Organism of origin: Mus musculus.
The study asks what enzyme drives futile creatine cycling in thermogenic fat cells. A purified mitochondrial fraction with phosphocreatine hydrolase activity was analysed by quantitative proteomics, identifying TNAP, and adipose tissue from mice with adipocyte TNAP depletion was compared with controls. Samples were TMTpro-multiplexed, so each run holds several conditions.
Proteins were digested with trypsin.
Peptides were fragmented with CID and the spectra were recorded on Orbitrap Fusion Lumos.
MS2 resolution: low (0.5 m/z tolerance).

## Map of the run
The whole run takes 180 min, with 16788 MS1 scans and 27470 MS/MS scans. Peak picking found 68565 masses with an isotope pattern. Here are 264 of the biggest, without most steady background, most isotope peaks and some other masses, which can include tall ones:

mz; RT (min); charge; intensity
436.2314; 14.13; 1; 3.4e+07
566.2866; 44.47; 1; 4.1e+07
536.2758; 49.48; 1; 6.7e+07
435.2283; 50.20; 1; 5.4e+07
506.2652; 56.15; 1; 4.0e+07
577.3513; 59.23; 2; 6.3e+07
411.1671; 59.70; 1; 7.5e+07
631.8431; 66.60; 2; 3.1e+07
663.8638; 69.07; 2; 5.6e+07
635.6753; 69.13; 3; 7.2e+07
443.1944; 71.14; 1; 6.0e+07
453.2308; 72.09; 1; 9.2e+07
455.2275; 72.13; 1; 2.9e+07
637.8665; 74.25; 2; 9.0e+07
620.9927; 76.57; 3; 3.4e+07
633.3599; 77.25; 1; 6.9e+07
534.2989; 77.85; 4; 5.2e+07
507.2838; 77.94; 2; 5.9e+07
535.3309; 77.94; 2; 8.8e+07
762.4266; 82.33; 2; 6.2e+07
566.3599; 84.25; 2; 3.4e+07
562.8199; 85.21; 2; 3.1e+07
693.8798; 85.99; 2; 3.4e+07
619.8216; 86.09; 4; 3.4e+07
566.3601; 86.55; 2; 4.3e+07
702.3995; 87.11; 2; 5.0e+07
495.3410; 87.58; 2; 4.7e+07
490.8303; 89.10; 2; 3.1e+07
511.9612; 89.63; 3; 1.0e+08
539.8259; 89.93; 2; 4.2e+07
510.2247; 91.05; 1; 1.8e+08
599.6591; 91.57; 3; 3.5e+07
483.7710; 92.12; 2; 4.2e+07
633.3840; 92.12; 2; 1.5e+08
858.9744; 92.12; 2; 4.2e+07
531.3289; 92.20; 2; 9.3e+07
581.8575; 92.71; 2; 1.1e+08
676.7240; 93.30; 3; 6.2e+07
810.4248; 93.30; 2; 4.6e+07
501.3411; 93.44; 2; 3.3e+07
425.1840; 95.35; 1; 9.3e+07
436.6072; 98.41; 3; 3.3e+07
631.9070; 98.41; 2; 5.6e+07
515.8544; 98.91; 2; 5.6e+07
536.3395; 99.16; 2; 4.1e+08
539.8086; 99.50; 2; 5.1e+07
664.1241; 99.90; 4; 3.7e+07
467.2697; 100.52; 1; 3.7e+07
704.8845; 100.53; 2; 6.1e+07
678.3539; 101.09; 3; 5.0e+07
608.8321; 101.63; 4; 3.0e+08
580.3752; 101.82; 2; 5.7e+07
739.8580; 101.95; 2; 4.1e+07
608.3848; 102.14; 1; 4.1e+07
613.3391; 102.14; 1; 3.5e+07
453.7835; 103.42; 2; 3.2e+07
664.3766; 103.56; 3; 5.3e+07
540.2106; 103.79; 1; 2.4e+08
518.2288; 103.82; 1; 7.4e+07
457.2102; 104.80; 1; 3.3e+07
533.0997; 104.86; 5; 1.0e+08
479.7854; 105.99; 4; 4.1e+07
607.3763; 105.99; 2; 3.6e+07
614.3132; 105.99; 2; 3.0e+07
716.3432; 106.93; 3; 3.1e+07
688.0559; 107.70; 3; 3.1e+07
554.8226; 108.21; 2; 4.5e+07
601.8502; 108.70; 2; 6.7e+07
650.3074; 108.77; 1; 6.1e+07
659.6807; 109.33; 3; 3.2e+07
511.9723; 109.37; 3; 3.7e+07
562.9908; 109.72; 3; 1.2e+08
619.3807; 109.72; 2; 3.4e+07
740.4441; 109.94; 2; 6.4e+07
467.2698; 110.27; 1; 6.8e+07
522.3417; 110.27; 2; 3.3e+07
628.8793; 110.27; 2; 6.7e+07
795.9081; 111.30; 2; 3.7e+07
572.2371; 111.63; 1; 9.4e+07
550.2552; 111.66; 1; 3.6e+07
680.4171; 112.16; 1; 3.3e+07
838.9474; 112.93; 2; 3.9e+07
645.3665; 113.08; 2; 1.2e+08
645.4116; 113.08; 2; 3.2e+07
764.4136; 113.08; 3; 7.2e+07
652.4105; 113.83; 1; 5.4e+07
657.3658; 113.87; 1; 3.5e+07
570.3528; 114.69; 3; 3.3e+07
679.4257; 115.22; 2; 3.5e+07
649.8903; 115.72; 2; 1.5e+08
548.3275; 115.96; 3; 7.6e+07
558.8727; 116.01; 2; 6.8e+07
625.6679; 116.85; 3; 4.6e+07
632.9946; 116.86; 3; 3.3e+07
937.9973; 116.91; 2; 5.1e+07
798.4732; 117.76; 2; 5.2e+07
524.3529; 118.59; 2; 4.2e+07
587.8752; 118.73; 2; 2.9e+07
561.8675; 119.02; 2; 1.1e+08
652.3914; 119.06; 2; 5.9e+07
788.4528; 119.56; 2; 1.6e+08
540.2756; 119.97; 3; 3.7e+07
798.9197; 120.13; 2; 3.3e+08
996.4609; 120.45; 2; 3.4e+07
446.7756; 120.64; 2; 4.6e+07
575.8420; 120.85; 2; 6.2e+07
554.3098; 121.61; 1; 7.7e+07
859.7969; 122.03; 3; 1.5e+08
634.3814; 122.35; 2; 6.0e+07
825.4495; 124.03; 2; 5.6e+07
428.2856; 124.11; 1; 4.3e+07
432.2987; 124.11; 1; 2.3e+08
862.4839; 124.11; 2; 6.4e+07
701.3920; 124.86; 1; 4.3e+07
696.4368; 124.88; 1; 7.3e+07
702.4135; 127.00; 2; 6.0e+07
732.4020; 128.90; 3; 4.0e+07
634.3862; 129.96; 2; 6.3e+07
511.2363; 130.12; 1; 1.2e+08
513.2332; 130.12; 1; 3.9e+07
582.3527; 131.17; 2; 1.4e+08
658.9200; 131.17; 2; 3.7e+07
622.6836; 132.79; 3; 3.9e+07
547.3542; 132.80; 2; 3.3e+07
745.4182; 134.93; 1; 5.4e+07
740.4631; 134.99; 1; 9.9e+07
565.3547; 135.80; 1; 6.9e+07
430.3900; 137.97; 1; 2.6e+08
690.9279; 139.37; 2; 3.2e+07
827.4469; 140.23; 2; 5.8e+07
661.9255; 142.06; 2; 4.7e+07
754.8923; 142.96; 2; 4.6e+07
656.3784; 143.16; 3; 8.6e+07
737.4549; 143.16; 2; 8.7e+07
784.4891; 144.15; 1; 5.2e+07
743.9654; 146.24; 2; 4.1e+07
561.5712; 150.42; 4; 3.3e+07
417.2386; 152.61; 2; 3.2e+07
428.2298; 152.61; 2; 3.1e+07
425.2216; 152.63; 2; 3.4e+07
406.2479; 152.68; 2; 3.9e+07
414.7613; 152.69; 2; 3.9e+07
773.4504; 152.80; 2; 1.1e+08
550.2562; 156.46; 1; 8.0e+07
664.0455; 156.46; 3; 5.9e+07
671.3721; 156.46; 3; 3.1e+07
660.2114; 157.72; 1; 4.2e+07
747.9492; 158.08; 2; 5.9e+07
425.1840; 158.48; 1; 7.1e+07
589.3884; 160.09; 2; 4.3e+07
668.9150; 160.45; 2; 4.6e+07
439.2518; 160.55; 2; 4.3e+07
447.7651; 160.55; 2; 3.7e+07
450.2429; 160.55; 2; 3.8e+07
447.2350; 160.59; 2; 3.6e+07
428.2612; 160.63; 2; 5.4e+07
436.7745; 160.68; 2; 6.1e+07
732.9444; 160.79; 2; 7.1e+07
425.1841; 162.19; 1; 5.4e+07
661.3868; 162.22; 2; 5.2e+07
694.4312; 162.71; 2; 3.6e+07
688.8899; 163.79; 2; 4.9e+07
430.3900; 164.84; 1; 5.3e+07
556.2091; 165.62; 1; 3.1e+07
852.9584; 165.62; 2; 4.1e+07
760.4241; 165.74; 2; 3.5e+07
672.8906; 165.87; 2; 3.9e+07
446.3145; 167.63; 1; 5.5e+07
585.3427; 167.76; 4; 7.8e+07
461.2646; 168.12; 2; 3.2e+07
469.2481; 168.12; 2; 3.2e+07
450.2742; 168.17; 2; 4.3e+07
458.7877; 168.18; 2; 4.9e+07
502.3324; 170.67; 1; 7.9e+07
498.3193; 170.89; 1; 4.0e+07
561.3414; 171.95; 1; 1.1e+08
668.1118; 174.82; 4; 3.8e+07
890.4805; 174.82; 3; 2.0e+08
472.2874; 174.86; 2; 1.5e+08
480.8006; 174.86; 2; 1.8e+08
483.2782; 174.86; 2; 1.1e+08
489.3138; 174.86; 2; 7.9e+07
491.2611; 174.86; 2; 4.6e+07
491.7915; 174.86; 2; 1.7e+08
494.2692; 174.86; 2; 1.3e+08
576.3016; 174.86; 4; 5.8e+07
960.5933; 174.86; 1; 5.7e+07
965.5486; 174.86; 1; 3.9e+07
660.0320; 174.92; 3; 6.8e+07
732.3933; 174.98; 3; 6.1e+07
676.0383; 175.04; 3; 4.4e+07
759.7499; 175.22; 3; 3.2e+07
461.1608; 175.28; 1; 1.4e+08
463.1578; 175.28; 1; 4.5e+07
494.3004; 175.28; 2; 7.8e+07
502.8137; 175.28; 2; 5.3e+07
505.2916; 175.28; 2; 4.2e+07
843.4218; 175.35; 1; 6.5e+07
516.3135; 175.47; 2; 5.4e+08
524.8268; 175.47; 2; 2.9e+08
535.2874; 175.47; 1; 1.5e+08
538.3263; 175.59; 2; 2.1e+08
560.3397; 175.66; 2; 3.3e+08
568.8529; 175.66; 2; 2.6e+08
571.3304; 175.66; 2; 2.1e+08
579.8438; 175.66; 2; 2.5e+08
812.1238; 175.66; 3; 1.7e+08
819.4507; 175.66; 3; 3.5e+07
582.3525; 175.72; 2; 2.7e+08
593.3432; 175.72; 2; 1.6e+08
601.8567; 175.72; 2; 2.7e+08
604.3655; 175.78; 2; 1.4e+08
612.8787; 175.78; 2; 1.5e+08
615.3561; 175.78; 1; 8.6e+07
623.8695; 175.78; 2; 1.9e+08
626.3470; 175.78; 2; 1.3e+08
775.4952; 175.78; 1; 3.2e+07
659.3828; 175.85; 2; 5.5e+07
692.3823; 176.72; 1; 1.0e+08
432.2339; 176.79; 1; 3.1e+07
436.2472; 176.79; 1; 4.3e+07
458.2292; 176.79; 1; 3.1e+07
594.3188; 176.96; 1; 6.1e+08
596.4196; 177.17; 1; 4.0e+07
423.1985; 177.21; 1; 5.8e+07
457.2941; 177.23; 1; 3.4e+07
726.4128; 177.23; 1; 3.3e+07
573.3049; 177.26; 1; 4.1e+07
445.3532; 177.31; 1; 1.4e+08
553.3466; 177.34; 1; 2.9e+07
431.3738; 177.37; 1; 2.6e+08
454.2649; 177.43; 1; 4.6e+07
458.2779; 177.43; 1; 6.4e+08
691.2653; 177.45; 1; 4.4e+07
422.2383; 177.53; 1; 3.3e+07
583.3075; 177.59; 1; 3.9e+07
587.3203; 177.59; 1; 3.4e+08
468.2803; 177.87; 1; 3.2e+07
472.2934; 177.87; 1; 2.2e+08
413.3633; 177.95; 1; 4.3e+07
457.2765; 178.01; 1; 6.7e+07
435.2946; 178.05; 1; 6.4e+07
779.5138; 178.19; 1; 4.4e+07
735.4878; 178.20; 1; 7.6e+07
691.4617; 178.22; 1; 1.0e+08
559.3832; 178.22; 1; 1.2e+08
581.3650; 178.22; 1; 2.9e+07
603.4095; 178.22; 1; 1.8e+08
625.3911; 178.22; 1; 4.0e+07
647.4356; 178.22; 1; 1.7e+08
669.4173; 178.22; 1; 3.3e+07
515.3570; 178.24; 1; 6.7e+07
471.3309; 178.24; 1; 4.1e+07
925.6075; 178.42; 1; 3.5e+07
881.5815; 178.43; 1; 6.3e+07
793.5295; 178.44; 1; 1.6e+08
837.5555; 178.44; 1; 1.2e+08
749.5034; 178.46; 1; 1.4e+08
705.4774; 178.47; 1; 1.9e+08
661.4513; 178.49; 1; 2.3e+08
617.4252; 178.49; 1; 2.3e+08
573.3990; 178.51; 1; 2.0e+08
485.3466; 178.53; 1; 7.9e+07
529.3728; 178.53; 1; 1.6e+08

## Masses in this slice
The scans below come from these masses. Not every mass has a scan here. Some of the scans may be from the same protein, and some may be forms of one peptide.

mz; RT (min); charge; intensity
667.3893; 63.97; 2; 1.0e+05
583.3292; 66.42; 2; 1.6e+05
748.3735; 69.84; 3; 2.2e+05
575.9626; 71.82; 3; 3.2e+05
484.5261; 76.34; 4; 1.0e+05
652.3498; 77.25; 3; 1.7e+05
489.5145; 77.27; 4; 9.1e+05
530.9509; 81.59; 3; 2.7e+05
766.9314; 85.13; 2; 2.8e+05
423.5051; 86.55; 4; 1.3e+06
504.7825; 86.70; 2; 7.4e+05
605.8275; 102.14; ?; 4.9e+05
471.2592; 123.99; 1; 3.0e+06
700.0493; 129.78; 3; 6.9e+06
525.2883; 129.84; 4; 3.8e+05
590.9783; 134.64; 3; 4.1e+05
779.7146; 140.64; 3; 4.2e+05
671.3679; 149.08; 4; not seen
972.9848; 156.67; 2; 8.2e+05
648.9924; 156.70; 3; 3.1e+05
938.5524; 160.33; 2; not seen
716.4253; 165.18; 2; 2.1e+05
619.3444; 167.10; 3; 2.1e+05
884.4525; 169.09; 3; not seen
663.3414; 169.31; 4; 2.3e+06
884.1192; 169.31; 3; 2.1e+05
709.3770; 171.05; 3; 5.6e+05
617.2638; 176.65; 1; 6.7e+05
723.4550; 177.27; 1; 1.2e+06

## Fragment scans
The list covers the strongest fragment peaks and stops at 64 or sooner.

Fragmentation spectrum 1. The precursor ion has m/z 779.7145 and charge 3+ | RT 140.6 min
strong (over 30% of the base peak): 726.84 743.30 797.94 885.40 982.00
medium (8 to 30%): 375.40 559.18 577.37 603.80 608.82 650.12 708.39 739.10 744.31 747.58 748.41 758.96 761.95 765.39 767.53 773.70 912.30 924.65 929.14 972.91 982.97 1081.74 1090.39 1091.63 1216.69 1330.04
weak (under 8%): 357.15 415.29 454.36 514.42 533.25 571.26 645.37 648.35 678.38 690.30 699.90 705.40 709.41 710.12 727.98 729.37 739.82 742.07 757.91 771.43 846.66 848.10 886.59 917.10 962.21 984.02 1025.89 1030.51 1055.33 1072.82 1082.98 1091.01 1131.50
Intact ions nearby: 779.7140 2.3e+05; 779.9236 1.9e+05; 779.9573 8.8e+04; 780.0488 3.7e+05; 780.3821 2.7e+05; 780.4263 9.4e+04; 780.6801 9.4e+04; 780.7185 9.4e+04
Matched peaks:
ion	m/z
y3+	375.40
y9+	885.40
y11++	577.37
y18++	912.30
y19++	962.21
y20++	1025.89
b2+	415.29
b3+	514.42
b9+	1055.33
b12++	726.84
b17++	924.65
b18++	982.00
y3-H2O+	357.15
b18-H2O++	972.91
y7+ or b6+	743.30
y15++ or b14++	797.94
precursor-H2O+++	773.70
y9+ iso1	886.59
Rank 1: [+229.1629]-GQVGGDVNVEMDAAPGVDLSR with a sodium ion in place of a proton (+21.982 Da); the site is not settled (fairly high)
From: Keratin, type I cytoskeletal 14 (KRT14, P02533, Homo sapiens) (or a close relative), a common contaminant

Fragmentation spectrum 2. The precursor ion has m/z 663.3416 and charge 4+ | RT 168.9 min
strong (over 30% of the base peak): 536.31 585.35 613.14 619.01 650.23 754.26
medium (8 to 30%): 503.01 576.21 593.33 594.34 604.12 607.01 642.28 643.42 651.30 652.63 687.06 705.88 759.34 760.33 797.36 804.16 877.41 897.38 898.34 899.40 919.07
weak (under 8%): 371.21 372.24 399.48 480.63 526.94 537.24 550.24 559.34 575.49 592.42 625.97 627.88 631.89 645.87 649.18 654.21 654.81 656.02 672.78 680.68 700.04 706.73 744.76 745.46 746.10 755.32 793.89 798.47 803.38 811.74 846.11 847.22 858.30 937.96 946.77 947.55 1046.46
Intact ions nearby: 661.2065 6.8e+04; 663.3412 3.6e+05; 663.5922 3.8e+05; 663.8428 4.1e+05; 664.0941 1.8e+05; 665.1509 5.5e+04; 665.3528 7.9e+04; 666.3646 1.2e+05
Matched peaks:
ion	m/z
y4+	536.31
y5+	593.33
y6+	650.23
y7+	797.36
y16++	897.38
y19++	1046.46
b3+	559.34
b5+	759.34
b12++	754.26
b13++	803.38
b14++	877.41
b14+++	585.35
b15+++	619.01
b18+++	705.88
b19+++	760.33
y5-NH3+	576.21
b12+++ or y13+++	503.01
b4-H2O+ or b10++	642.28
y4+ iso1	537.24
y6+ iso1	651.30
y7+ iso1	798.47
Rank 1: [+229.1629]-DTLTVVTADHSHVFTFGGYTPR (high)
From: Alkaline phosphatase, tissue-nonspecific isozyme (Alpl, P09242)

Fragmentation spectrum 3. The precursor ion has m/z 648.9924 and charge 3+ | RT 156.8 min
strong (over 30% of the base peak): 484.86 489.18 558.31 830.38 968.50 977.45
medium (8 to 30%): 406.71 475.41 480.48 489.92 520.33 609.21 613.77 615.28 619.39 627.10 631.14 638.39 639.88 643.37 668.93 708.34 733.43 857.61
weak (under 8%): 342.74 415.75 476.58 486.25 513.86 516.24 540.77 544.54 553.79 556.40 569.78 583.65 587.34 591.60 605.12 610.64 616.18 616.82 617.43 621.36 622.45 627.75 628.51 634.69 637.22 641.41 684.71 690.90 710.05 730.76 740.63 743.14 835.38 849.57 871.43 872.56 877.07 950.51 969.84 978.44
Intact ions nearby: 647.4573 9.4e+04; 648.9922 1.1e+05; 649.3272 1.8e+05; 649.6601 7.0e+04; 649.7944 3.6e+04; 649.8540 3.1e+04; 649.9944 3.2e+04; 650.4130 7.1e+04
Matched peaks:
ion	m/z
y5+	609.21
y6+	708.34
y7+	871.43
y8+	968.50
y8++	484.86
y9++	558.31
b3+	516.24
b4+	615.28
b6+	830.38
b7+	977.45
b7++	489.18
b9++	619.39
b10++	668.93
b11++	733.43
b13++	857.61
b7-H2O++	480.48
y10-NH3++ or y10-H2O++	613.77
b4+ iso1	616.18
b7+ iso1	978.44
Rank 1: [+229.1629]-NGDVSQFPYVEFTGR (high)
From: Transmembrane protein 106B (Tmem106b, Q80X71)

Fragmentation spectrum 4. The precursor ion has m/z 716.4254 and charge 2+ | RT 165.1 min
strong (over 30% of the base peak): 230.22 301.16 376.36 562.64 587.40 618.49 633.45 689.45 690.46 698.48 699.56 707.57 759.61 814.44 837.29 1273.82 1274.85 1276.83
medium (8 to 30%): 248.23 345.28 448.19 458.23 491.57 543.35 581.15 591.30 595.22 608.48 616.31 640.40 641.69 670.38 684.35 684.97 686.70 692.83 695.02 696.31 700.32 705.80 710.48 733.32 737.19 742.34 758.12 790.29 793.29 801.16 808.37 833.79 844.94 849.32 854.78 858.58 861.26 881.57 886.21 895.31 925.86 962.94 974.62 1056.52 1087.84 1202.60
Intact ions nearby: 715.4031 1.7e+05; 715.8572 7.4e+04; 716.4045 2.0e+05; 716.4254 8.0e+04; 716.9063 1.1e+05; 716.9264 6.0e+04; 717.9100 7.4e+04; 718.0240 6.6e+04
Matched peaks:
ion	m/z
y1+	376.36
y3+	618.49
y4+	733.32
y6+	974.62
y7+	1087.84
b1+	345.28
b2+	458.23
b5+	814.44
b7+	1056.52
a3+	543.35
precursor-H2O++	707.57
Rank 1: [+229.1629]-DLLQDLEK[+229.1629] (low); else [+229.1629]-DILQDLEK[+229.1629] (low)
From: Coiled-coil domain-containing protein 69 (Ccdc69, Q3TCJ8)

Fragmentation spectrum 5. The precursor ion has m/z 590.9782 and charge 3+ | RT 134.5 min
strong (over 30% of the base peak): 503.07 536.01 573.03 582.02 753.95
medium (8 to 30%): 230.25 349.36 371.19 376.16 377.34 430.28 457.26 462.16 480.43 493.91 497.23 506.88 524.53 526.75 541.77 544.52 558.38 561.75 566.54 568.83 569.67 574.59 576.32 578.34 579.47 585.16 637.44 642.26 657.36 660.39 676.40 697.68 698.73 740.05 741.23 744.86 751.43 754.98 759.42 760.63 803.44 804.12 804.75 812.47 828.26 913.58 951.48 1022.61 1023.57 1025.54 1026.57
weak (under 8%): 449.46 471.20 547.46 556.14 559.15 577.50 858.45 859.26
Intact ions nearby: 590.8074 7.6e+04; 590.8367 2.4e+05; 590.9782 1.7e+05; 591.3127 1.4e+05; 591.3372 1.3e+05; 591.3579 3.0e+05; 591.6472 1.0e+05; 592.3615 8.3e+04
Compared with scan 2, this peptide measures about 879.42 Da lighter. Shared peaks include that scan's b5+, b12++ and b13++. Moved by the same mass, divided by the ion's charge: that scan's y16++ to 457.26 (y8++ here).
Matched peaks:
ion	m/z
y7+	812.47
y8+	913.58
y8++	457.26
y10++	556.14
b4+	660.39
b5+	759.42
b6+	858.45
b7++	480.43
b9++	573.03
b12++	753.95
b12+++	503.07
b13++	803.44
b13+++	536.01
y10-H2O++	547.46
y9++ or b8-H2O++	506.88
b10++ or b4-H2O+	642.26
precursor-H2O+++	585.16
Rank 1: [+229.1629]-DTLTVVTADHSHVF (high)
From: Alkaline phosphatase, tissue-nonspecific isozyme (Alpl, P09242)

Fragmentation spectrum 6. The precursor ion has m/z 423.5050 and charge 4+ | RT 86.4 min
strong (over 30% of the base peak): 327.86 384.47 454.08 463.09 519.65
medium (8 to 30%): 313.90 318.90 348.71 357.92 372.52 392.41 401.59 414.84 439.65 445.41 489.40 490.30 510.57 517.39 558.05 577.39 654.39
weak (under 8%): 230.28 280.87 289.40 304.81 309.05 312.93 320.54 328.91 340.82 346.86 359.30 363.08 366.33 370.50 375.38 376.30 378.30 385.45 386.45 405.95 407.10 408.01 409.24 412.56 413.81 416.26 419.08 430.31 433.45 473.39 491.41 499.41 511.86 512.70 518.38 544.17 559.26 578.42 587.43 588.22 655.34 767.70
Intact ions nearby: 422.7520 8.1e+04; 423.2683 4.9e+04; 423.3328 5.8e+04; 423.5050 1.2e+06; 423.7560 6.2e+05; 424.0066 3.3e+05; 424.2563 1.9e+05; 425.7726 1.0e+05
Matched peaks:
ion	m/z
y1+	376.30
y3+	577.39
y4++	357.92
y6++	463.09
y7++	519.65
y8+++	392.41
b2+	430.31
b3+	517.39
b4+	654.39
b4++	327.86
b5++	384.47
b8++	558.05
b8+++	372.52
b9+++	401.59
b10+++	439.65
y7-H2O++	510.57
b3-H2O+	499.41
b7++ or a3+	489.40
b3+ iso1	518.38
y3+ iso1	578.42
b4+ iso1	655.34
Rank 1: [+229.1629]-SLSHLPLHSNK[+229.1629] (high)
From: Transmembrane protein 106B (Tmem106b, Q80X71)

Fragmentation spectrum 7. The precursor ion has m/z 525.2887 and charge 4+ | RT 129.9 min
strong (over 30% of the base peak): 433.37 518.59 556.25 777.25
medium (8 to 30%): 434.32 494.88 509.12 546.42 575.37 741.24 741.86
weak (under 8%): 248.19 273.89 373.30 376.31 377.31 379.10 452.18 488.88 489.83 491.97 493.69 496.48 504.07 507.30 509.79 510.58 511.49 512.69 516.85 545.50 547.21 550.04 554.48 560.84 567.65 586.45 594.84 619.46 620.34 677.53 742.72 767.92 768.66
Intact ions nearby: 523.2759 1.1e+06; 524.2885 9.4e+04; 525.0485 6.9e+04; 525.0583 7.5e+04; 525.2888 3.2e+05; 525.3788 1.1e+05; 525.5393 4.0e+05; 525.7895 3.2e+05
Matched peaks:
ion	m/z
y1+	376.31
y2+	433.37
y3+	546.42
y3++	273.89
b7++	489.83
b8++	554.48
b10++	677.53
b11++	741.24
b12++	777.25
y1+ iso1	377.31
y2+ iso1	434.32
Rank 1: [+229.1629]-QALHEAVEMDQAIGK[+229.1629] (high)
From: Alkaline phosphatase, tissue-nonspecific isozyme (Alpl, P09242)

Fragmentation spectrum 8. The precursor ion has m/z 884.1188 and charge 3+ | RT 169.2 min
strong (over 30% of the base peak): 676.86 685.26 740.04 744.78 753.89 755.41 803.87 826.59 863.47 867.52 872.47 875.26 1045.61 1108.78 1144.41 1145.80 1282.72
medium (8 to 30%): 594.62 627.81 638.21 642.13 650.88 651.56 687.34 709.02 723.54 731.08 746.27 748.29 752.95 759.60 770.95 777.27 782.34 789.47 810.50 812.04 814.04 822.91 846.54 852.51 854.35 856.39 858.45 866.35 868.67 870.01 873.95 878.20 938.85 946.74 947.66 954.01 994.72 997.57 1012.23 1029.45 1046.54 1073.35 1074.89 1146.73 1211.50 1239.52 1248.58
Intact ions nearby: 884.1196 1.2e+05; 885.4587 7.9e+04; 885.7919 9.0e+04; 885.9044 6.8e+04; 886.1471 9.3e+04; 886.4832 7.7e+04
Against scan 5, the neutral mass is about 879.42 Da heavier. Recurring here: that scan's b5+, b6+ and b13++.
Matched peaks:
ion	m/z
y9+	1045.61
y10+	1144.41
y15++	846.54
y17++	946.74
b5+	759.60
b6+	858.45
b9+	1145.80
b10+	1282.72
b13++	803.87
y12++ or b11++	685.26
b9+ iso1	1146.73
Rank 1: [+229.1629]-DTLTVVTADHSHVFTFGGYTPR (high)
From: Alkaline phosphatase, tissue-nonspecific isozyme (Alpl, P09242)

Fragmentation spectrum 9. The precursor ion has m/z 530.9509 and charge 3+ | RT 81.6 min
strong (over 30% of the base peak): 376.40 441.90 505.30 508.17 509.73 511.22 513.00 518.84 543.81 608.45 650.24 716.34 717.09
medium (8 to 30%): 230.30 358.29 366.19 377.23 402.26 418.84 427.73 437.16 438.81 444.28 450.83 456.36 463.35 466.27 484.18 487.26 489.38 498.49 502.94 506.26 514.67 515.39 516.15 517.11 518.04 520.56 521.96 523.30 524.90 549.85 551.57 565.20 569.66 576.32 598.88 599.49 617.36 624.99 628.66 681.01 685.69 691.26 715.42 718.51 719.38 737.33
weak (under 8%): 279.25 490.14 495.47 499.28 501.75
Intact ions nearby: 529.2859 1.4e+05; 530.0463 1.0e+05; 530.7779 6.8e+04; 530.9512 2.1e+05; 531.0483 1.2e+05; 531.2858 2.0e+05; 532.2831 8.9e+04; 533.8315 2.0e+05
Matched peaks:
ion	m/z
y1+	376.40
y2+	505.30
y3+	576.32
y4+	691.26
y5++	427.73
b4+	650.24
b5+	737.33
b6++	450.83
b7++	508.17
b8++	543.81
b9++	608.45
b6-H2O++	441.90
a3+	523.30
y1+ iso1	377.23
y2+ iso1	506.26
Rank 1: [+229.1629]-SAYVSYDAEK[+229.1629] (high)
From: Transmembrane protein 106B (Tmem106b, Q80X71)

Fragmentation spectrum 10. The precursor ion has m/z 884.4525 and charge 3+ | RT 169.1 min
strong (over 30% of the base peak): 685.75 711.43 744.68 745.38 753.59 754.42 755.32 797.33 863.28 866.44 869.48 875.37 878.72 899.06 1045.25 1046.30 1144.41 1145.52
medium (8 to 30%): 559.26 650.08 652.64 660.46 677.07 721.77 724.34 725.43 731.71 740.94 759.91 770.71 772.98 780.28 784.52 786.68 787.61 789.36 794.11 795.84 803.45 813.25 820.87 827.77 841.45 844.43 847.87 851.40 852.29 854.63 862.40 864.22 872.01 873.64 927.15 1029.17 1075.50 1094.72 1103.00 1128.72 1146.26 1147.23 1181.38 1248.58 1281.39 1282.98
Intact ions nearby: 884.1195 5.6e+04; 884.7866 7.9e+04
Matched peaks:
ion	m/z
y6+	650.08
y7+	797.33
y9+	1045.25
y10+	1144.41
y11+	1281.39
y19++	1046.30
y20++	1103.00
b3+	559.26
b4+	660.46
b9+	1145.52
b11++	685.75
b13++	803.45
y7-NH3+	780.28
y13++ or b12++	753.59
Rank 1: [+229.1629]-DTLTVVTADHSHVFTFGGYTPR via the M+1 peak (high)
From: Alkaline phosphatase, tissue-nonspecific isozyme (Alpl, P09242)

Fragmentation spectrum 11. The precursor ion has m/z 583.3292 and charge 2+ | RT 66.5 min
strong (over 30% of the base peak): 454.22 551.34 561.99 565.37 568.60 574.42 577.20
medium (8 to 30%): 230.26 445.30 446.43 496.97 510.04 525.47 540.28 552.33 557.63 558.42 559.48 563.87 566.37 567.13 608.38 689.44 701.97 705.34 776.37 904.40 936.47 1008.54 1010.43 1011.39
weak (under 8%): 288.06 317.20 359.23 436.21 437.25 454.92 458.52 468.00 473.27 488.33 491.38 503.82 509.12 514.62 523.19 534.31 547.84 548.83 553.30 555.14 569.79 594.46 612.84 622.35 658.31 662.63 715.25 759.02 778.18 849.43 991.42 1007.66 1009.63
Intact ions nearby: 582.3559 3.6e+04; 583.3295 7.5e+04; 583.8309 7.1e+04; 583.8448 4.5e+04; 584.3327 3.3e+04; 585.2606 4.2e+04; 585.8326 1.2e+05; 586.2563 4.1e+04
Matched peaks:
ion	m/z
y5+	608.38
y7+	849.43
b1+	317.20
b2+	445.30
b3+	558.42
b4+	705.34
b5+	776.37
b6+	904.40
b7+	991.42
b3-H2O+	540.28
precursor-H2O++	574.42
b3+ iso1	559.48
Rank 1: [+229.1629]-SQLFAQSR (high)
From: Acyl-CoA dehydrogenase family member 11 (Acad11, Q80XL6)

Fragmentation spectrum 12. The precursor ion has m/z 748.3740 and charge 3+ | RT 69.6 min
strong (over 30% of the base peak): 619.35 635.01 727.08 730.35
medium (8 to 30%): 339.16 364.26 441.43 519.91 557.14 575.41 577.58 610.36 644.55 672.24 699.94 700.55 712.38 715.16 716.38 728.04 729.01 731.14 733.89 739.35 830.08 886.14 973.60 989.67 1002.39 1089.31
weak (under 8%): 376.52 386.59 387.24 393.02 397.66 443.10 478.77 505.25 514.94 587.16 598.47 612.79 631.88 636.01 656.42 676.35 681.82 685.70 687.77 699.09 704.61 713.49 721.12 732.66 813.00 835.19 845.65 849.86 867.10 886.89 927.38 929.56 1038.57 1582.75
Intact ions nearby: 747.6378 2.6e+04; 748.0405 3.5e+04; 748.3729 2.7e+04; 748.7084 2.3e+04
Matched peaks: nothing assigned
Rank 1: unidentified

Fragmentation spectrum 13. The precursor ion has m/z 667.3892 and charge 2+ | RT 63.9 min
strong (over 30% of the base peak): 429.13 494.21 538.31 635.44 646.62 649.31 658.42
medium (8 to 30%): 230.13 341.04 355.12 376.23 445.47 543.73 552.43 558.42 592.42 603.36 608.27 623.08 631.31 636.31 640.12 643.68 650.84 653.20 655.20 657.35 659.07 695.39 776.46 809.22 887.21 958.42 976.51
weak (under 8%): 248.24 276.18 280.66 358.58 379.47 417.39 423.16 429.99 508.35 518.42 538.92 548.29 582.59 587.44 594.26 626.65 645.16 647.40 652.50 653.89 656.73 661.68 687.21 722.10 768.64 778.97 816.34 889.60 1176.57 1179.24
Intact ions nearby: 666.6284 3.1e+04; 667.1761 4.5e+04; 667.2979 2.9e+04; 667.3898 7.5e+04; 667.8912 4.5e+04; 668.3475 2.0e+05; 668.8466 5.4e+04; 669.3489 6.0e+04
Matched peaks:
ion	m/z
y1+	376.23
y3+	518.42
y5+	776.46
y6+	889.60
y7+	976.51
b3+	558.42
b4+	687.21
b5+	816.34
b6+	887.21
b7+	958.42
y2-H2O+	429.13
a2+	417.39
y6++ or b2+	445.47
precursor-H2O++	658.42
y2-H2O+ iso1	429.99
Rank 1: [+229.1629]-QSLEEAAK[+229.1629] (fairly high)
From: Desmoplakin (Dsp, E9Q557)

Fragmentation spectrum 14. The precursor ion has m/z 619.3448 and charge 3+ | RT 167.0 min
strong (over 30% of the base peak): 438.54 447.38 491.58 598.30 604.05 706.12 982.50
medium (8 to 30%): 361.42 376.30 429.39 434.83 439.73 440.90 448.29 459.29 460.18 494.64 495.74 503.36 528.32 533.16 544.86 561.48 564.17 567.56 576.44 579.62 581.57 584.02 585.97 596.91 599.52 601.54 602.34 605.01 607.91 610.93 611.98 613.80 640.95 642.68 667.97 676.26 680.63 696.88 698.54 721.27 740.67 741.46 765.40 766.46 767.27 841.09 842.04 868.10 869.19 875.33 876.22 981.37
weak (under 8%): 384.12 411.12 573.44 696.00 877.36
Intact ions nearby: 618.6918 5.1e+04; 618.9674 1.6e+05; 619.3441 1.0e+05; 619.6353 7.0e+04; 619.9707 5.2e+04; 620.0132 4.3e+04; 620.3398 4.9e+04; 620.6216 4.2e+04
Matched peaks:
ion	m/z
y1+	376.30
y2+	447.38
y6+	875.33
y6++	438.54
y7++	494.64
y10++	706.12
b5+	721.27
b6++	434.83
b7+	981.37
b7++	491.58
b10++	640.95
b12++	740.67
y2+ iso1	448.29
Rank 1: [+229.1629]-SGAYLFLPDSEAK[+229.1629] (high)
From: Alpha-mannosidase 2x (Man2a2, Q8BRK9)

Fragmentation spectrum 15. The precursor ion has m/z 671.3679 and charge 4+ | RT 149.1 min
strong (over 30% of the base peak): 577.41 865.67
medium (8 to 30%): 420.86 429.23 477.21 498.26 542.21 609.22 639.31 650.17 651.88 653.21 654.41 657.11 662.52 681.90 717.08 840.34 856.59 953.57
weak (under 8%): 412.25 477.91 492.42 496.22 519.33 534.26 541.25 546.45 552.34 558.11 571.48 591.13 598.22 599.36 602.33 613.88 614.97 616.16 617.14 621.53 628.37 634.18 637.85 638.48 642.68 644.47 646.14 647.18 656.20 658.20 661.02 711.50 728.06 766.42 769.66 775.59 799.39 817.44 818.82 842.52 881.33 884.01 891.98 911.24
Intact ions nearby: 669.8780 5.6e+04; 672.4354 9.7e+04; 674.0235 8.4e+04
Matched peaks:
ion	m/z
y13++	717.08
y16++	865.67
y16+++	577.41
b2+	429.23
b5+	711.50
b6+	840.34
b6++	420.86
b7+	953.57
y16-H2O++	856.59
a3+	498.26
Rank 1: [+229.1629]-QAPGQELPTVAPILNAHQPSTQR (fairly high)
From: Integrin alpha-7 (Itga7, Q61738)

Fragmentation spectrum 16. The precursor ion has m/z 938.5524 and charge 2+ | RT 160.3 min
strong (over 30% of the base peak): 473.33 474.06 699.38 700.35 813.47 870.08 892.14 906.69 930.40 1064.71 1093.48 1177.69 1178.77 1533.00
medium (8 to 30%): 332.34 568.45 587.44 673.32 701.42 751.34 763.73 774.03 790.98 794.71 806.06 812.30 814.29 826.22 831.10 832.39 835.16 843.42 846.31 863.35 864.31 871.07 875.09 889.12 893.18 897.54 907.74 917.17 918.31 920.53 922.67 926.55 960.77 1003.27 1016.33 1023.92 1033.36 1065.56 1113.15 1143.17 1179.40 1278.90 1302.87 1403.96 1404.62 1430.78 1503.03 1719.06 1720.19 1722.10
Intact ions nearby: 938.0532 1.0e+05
Matched peaks: nothing assigned
Rank 1: none found

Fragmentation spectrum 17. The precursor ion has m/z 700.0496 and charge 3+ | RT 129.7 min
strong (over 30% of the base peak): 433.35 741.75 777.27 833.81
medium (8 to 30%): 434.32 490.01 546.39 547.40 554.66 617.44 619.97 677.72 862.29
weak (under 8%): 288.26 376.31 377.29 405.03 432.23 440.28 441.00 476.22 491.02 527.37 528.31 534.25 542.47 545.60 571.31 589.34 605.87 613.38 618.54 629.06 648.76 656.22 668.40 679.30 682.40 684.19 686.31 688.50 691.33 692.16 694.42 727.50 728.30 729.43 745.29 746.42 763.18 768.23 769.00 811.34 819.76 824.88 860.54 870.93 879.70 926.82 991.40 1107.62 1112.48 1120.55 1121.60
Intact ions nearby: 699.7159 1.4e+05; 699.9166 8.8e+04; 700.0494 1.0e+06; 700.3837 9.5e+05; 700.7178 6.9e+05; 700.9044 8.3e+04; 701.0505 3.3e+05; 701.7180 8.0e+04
The same neutral mass as scan 7, in a different charge state and at about the same time. Recurring here: that scan's b7++, b8++, b10++, b12++, y1+, y2+ and y3+.
Matched peaks:
ion	m/z
y1+	376.31
y2+	433.35
y3+	546.39
y4+	617.44
y6+	860.54
b4+	679.30
b6++	440.28
b7++	490.01
b8+	1107.62
b8++	554.66
b9++	619.97
b10++	677.72
b11++	741.75
b12++	777.27
b13++	833.81
y5-H2O+	727.50
b10-H2O++	668.40
b14++ or y14-H2O++	862.29
y2+ iso1	434.32
y3+ iso1	547.40
y4+ iso1	618.54
Rank 1: [+229.1629]-QALHEAVEMDQAIGK[+229.1629] (high)
From: Alkaline phosphatase, tissue-nonspecific isozyme (Alpl, P09242)

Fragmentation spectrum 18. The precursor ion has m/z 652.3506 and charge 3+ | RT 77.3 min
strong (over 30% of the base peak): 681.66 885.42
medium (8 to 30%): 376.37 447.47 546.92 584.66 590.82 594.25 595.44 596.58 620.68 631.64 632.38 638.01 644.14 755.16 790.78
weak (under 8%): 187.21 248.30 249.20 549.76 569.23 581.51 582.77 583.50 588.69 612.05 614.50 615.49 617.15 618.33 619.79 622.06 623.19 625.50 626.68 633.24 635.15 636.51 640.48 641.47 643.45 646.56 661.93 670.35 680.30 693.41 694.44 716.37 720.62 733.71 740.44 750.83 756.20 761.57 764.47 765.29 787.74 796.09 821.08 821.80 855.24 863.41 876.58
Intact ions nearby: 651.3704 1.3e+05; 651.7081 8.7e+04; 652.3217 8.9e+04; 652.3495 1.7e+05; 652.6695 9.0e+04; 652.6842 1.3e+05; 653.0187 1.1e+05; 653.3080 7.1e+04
Matched peaks:
ion	m/z
y1+	376.37
y2+	447.47
y3+	594.25
y4+	693.41
y5+	764.47
b8++	546.92
b9++	596.58
b10++	631.64
b11++	681.66
b12++	755.16
b13++	790.78
b4-H2O+	716.37
y3+ iso1	595.44
Rank 1: [+229.1629]-HETHGGEDVAVFAK[+229.1629] (high)
From: Alkaline phosphatase, tissue-nonspecific isozyme (Alpl, P09242)

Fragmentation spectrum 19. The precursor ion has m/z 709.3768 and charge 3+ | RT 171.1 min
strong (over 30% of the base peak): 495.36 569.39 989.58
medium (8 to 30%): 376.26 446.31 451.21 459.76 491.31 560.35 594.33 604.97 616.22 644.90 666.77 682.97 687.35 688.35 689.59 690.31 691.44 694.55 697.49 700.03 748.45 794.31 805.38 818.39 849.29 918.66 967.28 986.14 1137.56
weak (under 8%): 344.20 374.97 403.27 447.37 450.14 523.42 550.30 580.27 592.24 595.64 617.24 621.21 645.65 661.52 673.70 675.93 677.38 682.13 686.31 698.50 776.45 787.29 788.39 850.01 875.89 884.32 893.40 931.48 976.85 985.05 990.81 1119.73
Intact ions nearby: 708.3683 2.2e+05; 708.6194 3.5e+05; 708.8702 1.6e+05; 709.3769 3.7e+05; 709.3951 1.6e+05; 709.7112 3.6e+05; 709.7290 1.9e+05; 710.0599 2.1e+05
Matched peaks:
ion	m/z
y1+	376.26
y2+	491.31
y5+	794.31
y6+	893.40
y8+	1137.56
y8++	569.39
y9++	604.97
y10++	661.52
b5+	748.45
b6+	805.38
b7+	918.66
b8+	989.58
b8++	495.36
b11++	666.77
b14++	818.39
b15++	875.89
y5-H2O+	776.45
y8-H2O++	560.35
b6-NH3+	788.39
y4-NH3+ or y11++	690.31
Rank 1: [+229.1629]-GNSIFGLAPM[+15.9949]VSDTDK[+229.1629] (high)
From: Alkaline phosphatase, tissue-nonspecific isozyme (Alpl, P09242)

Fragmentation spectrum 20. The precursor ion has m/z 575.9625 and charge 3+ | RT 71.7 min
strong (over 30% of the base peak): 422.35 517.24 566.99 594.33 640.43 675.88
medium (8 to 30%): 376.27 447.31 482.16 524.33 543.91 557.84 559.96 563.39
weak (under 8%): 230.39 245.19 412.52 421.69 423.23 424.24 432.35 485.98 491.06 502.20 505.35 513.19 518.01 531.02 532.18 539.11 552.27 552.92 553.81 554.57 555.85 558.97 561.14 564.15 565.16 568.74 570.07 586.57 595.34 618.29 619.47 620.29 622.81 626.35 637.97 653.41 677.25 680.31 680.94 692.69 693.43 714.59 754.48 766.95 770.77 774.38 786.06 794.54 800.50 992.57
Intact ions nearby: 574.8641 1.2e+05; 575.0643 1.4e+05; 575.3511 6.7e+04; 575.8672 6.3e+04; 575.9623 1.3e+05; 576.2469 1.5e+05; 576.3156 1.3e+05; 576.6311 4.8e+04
Against scan 18, the neutral mass is about 229.16 Da lighter. Shared peaks include that scan's y1+, y2+, y3+ and y4+. Moved by the same mass, divided by the ion's charge: that scan's b9++ to 482.16, b10++ to 517.24, b11++ to 566.99, b12++ to 640.43, b13++ to 675.88.
Matched peaks:
ion	m/z
y1+	376.27
y2+	447.31
y3+	594.33
y4+	693.43
b4+	505.35
b9++	482.16
b10++	517.24
b11++	566.99
b12++	640.43
b13++	675.88
y13-H2O+++	524.33
b11-H2O++	557.84
y3+ iso1	595.34
Rank 1: HETHGGEDVAVFAK[+229.1629] (high)
From: Alkaline phosphatase, tissue-nonspecific isozyme (Alpl, P09242)

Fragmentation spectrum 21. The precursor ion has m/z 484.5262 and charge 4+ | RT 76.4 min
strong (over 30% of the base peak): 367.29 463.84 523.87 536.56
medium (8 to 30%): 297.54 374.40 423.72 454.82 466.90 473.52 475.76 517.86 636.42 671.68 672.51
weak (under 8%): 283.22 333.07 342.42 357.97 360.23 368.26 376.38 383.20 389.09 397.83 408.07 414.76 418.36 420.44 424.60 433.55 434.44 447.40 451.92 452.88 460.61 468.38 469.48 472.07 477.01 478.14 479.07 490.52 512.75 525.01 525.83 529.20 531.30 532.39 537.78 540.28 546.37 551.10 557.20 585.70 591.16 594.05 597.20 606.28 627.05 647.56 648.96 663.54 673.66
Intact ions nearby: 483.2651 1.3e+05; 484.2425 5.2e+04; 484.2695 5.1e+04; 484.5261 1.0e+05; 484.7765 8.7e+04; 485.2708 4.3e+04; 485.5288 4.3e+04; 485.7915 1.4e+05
Matched peaks:
ion	m/z
y1+	376.38
y3+	546.37
y7++	536.56
y12+++	523.87
b1+	367.29
b3++	297.54
y5++ or b6-H2O++	423.72
y9++ or a4+	636.42
b1+ iso1	368.26
Rank 1: [+229.1629]-HPEATVPQYHAVK[+229.1629] (high)
From: Integrin alpha-7 (Itga7, Q61738)

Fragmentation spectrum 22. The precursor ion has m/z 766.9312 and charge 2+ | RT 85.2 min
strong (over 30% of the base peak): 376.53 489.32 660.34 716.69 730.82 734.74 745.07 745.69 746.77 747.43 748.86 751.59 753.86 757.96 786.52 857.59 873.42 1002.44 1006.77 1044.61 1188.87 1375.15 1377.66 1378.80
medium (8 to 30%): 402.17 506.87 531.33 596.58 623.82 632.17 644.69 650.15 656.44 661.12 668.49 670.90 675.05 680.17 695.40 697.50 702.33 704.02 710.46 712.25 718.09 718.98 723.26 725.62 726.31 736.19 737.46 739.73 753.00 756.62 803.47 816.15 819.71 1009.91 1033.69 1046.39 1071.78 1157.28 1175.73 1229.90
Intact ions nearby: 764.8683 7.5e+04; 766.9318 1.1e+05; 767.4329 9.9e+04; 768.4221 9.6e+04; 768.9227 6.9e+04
Matched peaks:
ion	m/z
y1+	376.53
y2+	489.32
y5+	786.52
y6+	873.42
y7+	1002.44
y9+	1188.87
b2+	402.17
b3+	531.33
b4+	660.34
b5+	747.43
b8+	1044.61
precursor-H2O++	757.96
Rank 1: [+229.1629]-DGEESPTVLK[+229.1629] (high)
From: Organic cation/carnitine transporter 2 (Slc22a5, Q9Z0E8)

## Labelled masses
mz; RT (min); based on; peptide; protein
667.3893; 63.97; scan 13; [+229.1629]-QSLEEAAK[+229.1629]; Dsp
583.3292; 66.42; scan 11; [+229.1629]-SQLFAQSR; Acad11
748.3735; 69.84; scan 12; unlabelled; -
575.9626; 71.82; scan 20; HETHGGEDVAVFAK[+229.1629]; Alpl
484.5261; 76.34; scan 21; [+229.1629]-HPEATVPQYHAVK[+229.1629]; Itga7
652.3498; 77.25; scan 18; [+229.1629]-HETHGGEDVAVFAK[+229.1629]; Alpl
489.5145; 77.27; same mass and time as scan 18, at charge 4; [+229.1629]-HETHGGEDVAVFAK[+229.1629]; Alpl
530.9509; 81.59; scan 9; [+229.1629]-SAYVSYDAEK[+229.1629]; Tmem106b
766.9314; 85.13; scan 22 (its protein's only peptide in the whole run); [+229.1629]-DGEESPTVLK[+229.1629]; Slc22a5 (rests on one peptide)
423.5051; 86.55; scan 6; [+229.1629]-SLSHLPLHSNK[+229.1629]; Tmem106b
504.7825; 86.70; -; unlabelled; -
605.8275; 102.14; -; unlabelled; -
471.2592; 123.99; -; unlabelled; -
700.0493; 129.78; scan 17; [+229.1629]-QALHEAVEMDQAIGK[+229.1629]; Alpl
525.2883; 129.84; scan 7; [+229.1629]-QALHEAVEMDQAIGK[+229.1629]; Alpl
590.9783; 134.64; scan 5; [+229.1629]-DTLTVVTADHSHVF; Alpl
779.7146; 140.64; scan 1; [+229.1629]-GQVGGDVNVEMDAAPGVDLSR with a sodium ion in place of a proton (+21.982 Da); the site is not settled; KRT14 of Homo sapiens (or a close relative), a contaminant
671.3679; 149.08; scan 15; [+229.1629]-QAPGQELPTVAPILNAHQPSTQR; Itga7
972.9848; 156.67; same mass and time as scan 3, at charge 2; [+229.1629]-NGDVSQFPYVEFTGR; Tmem106b
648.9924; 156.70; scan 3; [+229.1629]-NGDVSQFPYVEFTGR; Tmem106b
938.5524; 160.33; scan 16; unlabelled; -
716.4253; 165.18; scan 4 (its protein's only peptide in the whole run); [+229.1629]-DLLQDLEK[+229.1629] (I or L uncertain); Ccdc69 (rests on one peptide)
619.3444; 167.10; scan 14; [+229.1629]-SGAYLFLPDSEAK[+229.1629]; Man2a2
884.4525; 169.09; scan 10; [+229.1629]-DTLTVVTADHSHVFTFGGYTPR via the M+1 peak; Alpl
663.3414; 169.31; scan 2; [+229.1629]-DTLTVVTADHSHVFTFGGYTPR; Alpl
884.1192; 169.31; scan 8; [+229.1629]-DTLTVVTADHSHVFTFGGYTPR; Alpl
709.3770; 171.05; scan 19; [+229.1629]-GNSIFGLAPM[+15.9949]VSDTDK[+229.1629]; Alpl
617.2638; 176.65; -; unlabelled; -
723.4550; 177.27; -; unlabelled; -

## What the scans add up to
- Scans 2, 5, 7, 8, 10, 17, 18, 19 and 20: 5 peptides of Alkaline phosphatase, tissue-nonspecific isozyme (Alpl, P09242). These scans cover residues 347-361, 370-407 and 451-464 of its 524 residues.
- Scans 3, 6 and 9: 3 peptides of Transmembrane protein 106B (Tmem106b, Q80X71). These scans cover residues 4-14, 43-57 and 131-140 of its 275 residues.
- Scans 15 and 21: 2 peptides of Integrin alpha-7 (Itga7, Q61738). These scans cover residues 649-671 and 1112-1124 of its 1179 residues.